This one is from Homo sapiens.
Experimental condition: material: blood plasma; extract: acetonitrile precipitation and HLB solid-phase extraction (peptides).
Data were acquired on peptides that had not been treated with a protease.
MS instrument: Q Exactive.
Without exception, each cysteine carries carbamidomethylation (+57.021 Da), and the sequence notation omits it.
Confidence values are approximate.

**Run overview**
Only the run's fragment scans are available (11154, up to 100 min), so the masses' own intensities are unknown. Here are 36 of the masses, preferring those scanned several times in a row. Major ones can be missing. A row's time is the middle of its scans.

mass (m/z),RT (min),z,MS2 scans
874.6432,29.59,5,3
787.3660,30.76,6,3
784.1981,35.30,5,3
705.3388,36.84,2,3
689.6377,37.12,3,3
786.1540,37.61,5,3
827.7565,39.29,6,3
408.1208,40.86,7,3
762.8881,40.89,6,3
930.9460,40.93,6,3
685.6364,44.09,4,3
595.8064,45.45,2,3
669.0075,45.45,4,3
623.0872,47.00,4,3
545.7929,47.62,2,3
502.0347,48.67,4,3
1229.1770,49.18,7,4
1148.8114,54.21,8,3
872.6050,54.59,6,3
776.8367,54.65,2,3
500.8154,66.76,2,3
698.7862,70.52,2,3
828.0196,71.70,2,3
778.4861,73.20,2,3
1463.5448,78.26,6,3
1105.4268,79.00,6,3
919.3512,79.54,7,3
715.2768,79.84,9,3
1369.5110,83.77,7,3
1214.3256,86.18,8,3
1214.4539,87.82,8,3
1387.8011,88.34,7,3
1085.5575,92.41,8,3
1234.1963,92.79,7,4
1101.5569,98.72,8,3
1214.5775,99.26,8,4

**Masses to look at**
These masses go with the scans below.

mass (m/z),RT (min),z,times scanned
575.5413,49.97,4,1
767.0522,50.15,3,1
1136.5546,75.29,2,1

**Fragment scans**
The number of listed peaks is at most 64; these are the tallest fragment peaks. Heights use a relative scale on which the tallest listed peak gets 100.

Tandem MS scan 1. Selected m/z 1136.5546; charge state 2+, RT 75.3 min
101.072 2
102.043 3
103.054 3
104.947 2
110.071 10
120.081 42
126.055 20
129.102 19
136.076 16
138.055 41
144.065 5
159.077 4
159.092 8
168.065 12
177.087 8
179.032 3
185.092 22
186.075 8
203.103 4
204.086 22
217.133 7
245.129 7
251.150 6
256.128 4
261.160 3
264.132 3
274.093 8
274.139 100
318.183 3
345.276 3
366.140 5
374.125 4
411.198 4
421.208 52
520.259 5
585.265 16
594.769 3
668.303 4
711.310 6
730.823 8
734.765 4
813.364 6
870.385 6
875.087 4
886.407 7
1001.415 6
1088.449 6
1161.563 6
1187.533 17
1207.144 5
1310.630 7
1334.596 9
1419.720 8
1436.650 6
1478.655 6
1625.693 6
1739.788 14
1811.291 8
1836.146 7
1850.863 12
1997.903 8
Peak annotations: [(177.09, "y2"), (274.14, "y3"), (421.21, "y4"), (251.15, "b2"), (886.41, "b8"), (1088.45, "b10"), (1187.53, "b11"), (1334.60, "b12"), (711.31, "b13++"), (1478.66, "b14"), (813.36, "b15++"), (159.08, "y2-H2O"), (256.13, "y3-H2O"), (585.27, "b11-H2O++"), (730.82, "b14-H2O++"), (185.09, "int(PS)"), (217.13, "int(FP-CO)"), (245.13, "int(FP)"), (261.16, "int(FL)"), (318.18, "int(GFL)"), (101.07, "immonium Q"), (110.07, "immonium H"), (120.08, "immonium F"), (136.08, "immonium Y")]
Possible identities: {"HIYQGSEADSVFSGFLIFPSA": "near certain"}

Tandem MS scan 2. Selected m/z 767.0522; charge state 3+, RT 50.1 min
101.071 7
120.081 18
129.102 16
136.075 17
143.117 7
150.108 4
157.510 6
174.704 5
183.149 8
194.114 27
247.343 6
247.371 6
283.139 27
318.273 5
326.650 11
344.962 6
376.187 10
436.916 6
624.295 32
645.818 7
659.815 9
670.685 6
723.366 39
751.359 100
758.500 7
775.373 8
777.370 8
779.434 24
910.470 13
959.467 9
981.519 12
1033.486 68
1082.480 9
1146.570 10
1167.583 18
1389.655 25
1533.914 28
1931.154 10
Peak annotations: [(779.43, "y7"), (910.47, "y8"), (981.52, "y9"), (1167.58, "y11"), (326.65, "b5++"), (751.36, "b6"), (376.19, "b6++"), (1033.49, "b9"), (624.30, "b11++"), (659.82, "b12++"), (1389.66, "b13"), (959.47, "b18++"), (723.37, "a6"), (283.14, "int(PGQ)"), (101.07, "immonium Q"), (136.08, "immonium Y")]
Possible identities: {"RDWHGVPGQVDAAMAGRIYIS": "very likely"}

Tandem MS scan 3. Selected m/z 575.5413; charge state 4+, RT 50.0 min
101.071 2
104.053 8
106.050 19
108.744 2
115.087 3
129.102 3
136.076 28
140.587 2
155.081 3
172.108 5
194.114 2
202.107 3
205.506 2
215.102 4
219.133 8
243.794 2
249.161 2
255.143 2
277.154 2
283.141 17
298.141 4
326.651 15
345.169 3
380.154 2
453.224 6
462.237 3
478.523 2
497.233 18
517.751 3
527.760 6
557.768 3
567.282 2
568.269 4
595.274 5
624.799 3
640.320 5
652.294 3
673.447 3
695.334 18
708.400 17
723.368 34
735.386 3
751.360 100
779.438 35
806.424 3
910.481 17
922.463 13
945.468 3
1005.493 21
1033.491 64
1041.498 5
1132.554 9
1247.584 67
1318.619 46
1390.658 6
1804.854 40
Same neutral mass as scan 2, at another charge and at about the same time. Shared peaks include that scan's b5++, b6, b9, y7 and y8.
Peak annotations: [(106.05, "y1"), (219.13, "y2"), (708.40, "y6"), (779.44, "y7"), (910.48, "y8"), (595.27, "b4"), (298.14, "b4++"), (652.29, "b5"), (326.65, "b5++"), (751.36, "b6"), (453.22, "b8++"), (1033.49, "b9"), (345.17, "b9+++"), (1132.55, "b10"), (1247.58, "b11"), (1318.62, "b12"), (695.33, "b13++"), (1804.85, "b17"), (1005.49, "y19-H2O++"), (723.37, "a6"), (155.08, "int(PG)"), (215.10, "int(VD)"), (249.16, "int(IY-CO)"), (277.15, "int(IY)"), (283.14, "int(PGQ)"), (497.23, "int(PGQVD)"), (568.27, "int(PGQVDA)"), (101.07, "immonium Q"), (104.05, "immonium M"), (136.08, "immonium Y")]
Possible identities: {"RDWHGVPGQVDAAMAGRIYIS": "near certain"}

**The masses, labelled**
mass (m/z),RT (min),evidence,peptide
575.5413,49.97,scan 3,RDWHGVPGQVDAAMAGRIYIS
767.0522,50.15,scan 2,RDWHGVPGQVDAAMAGRIYIS
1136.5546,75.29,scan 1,HIYQGSEADSVFSGFLIFPSA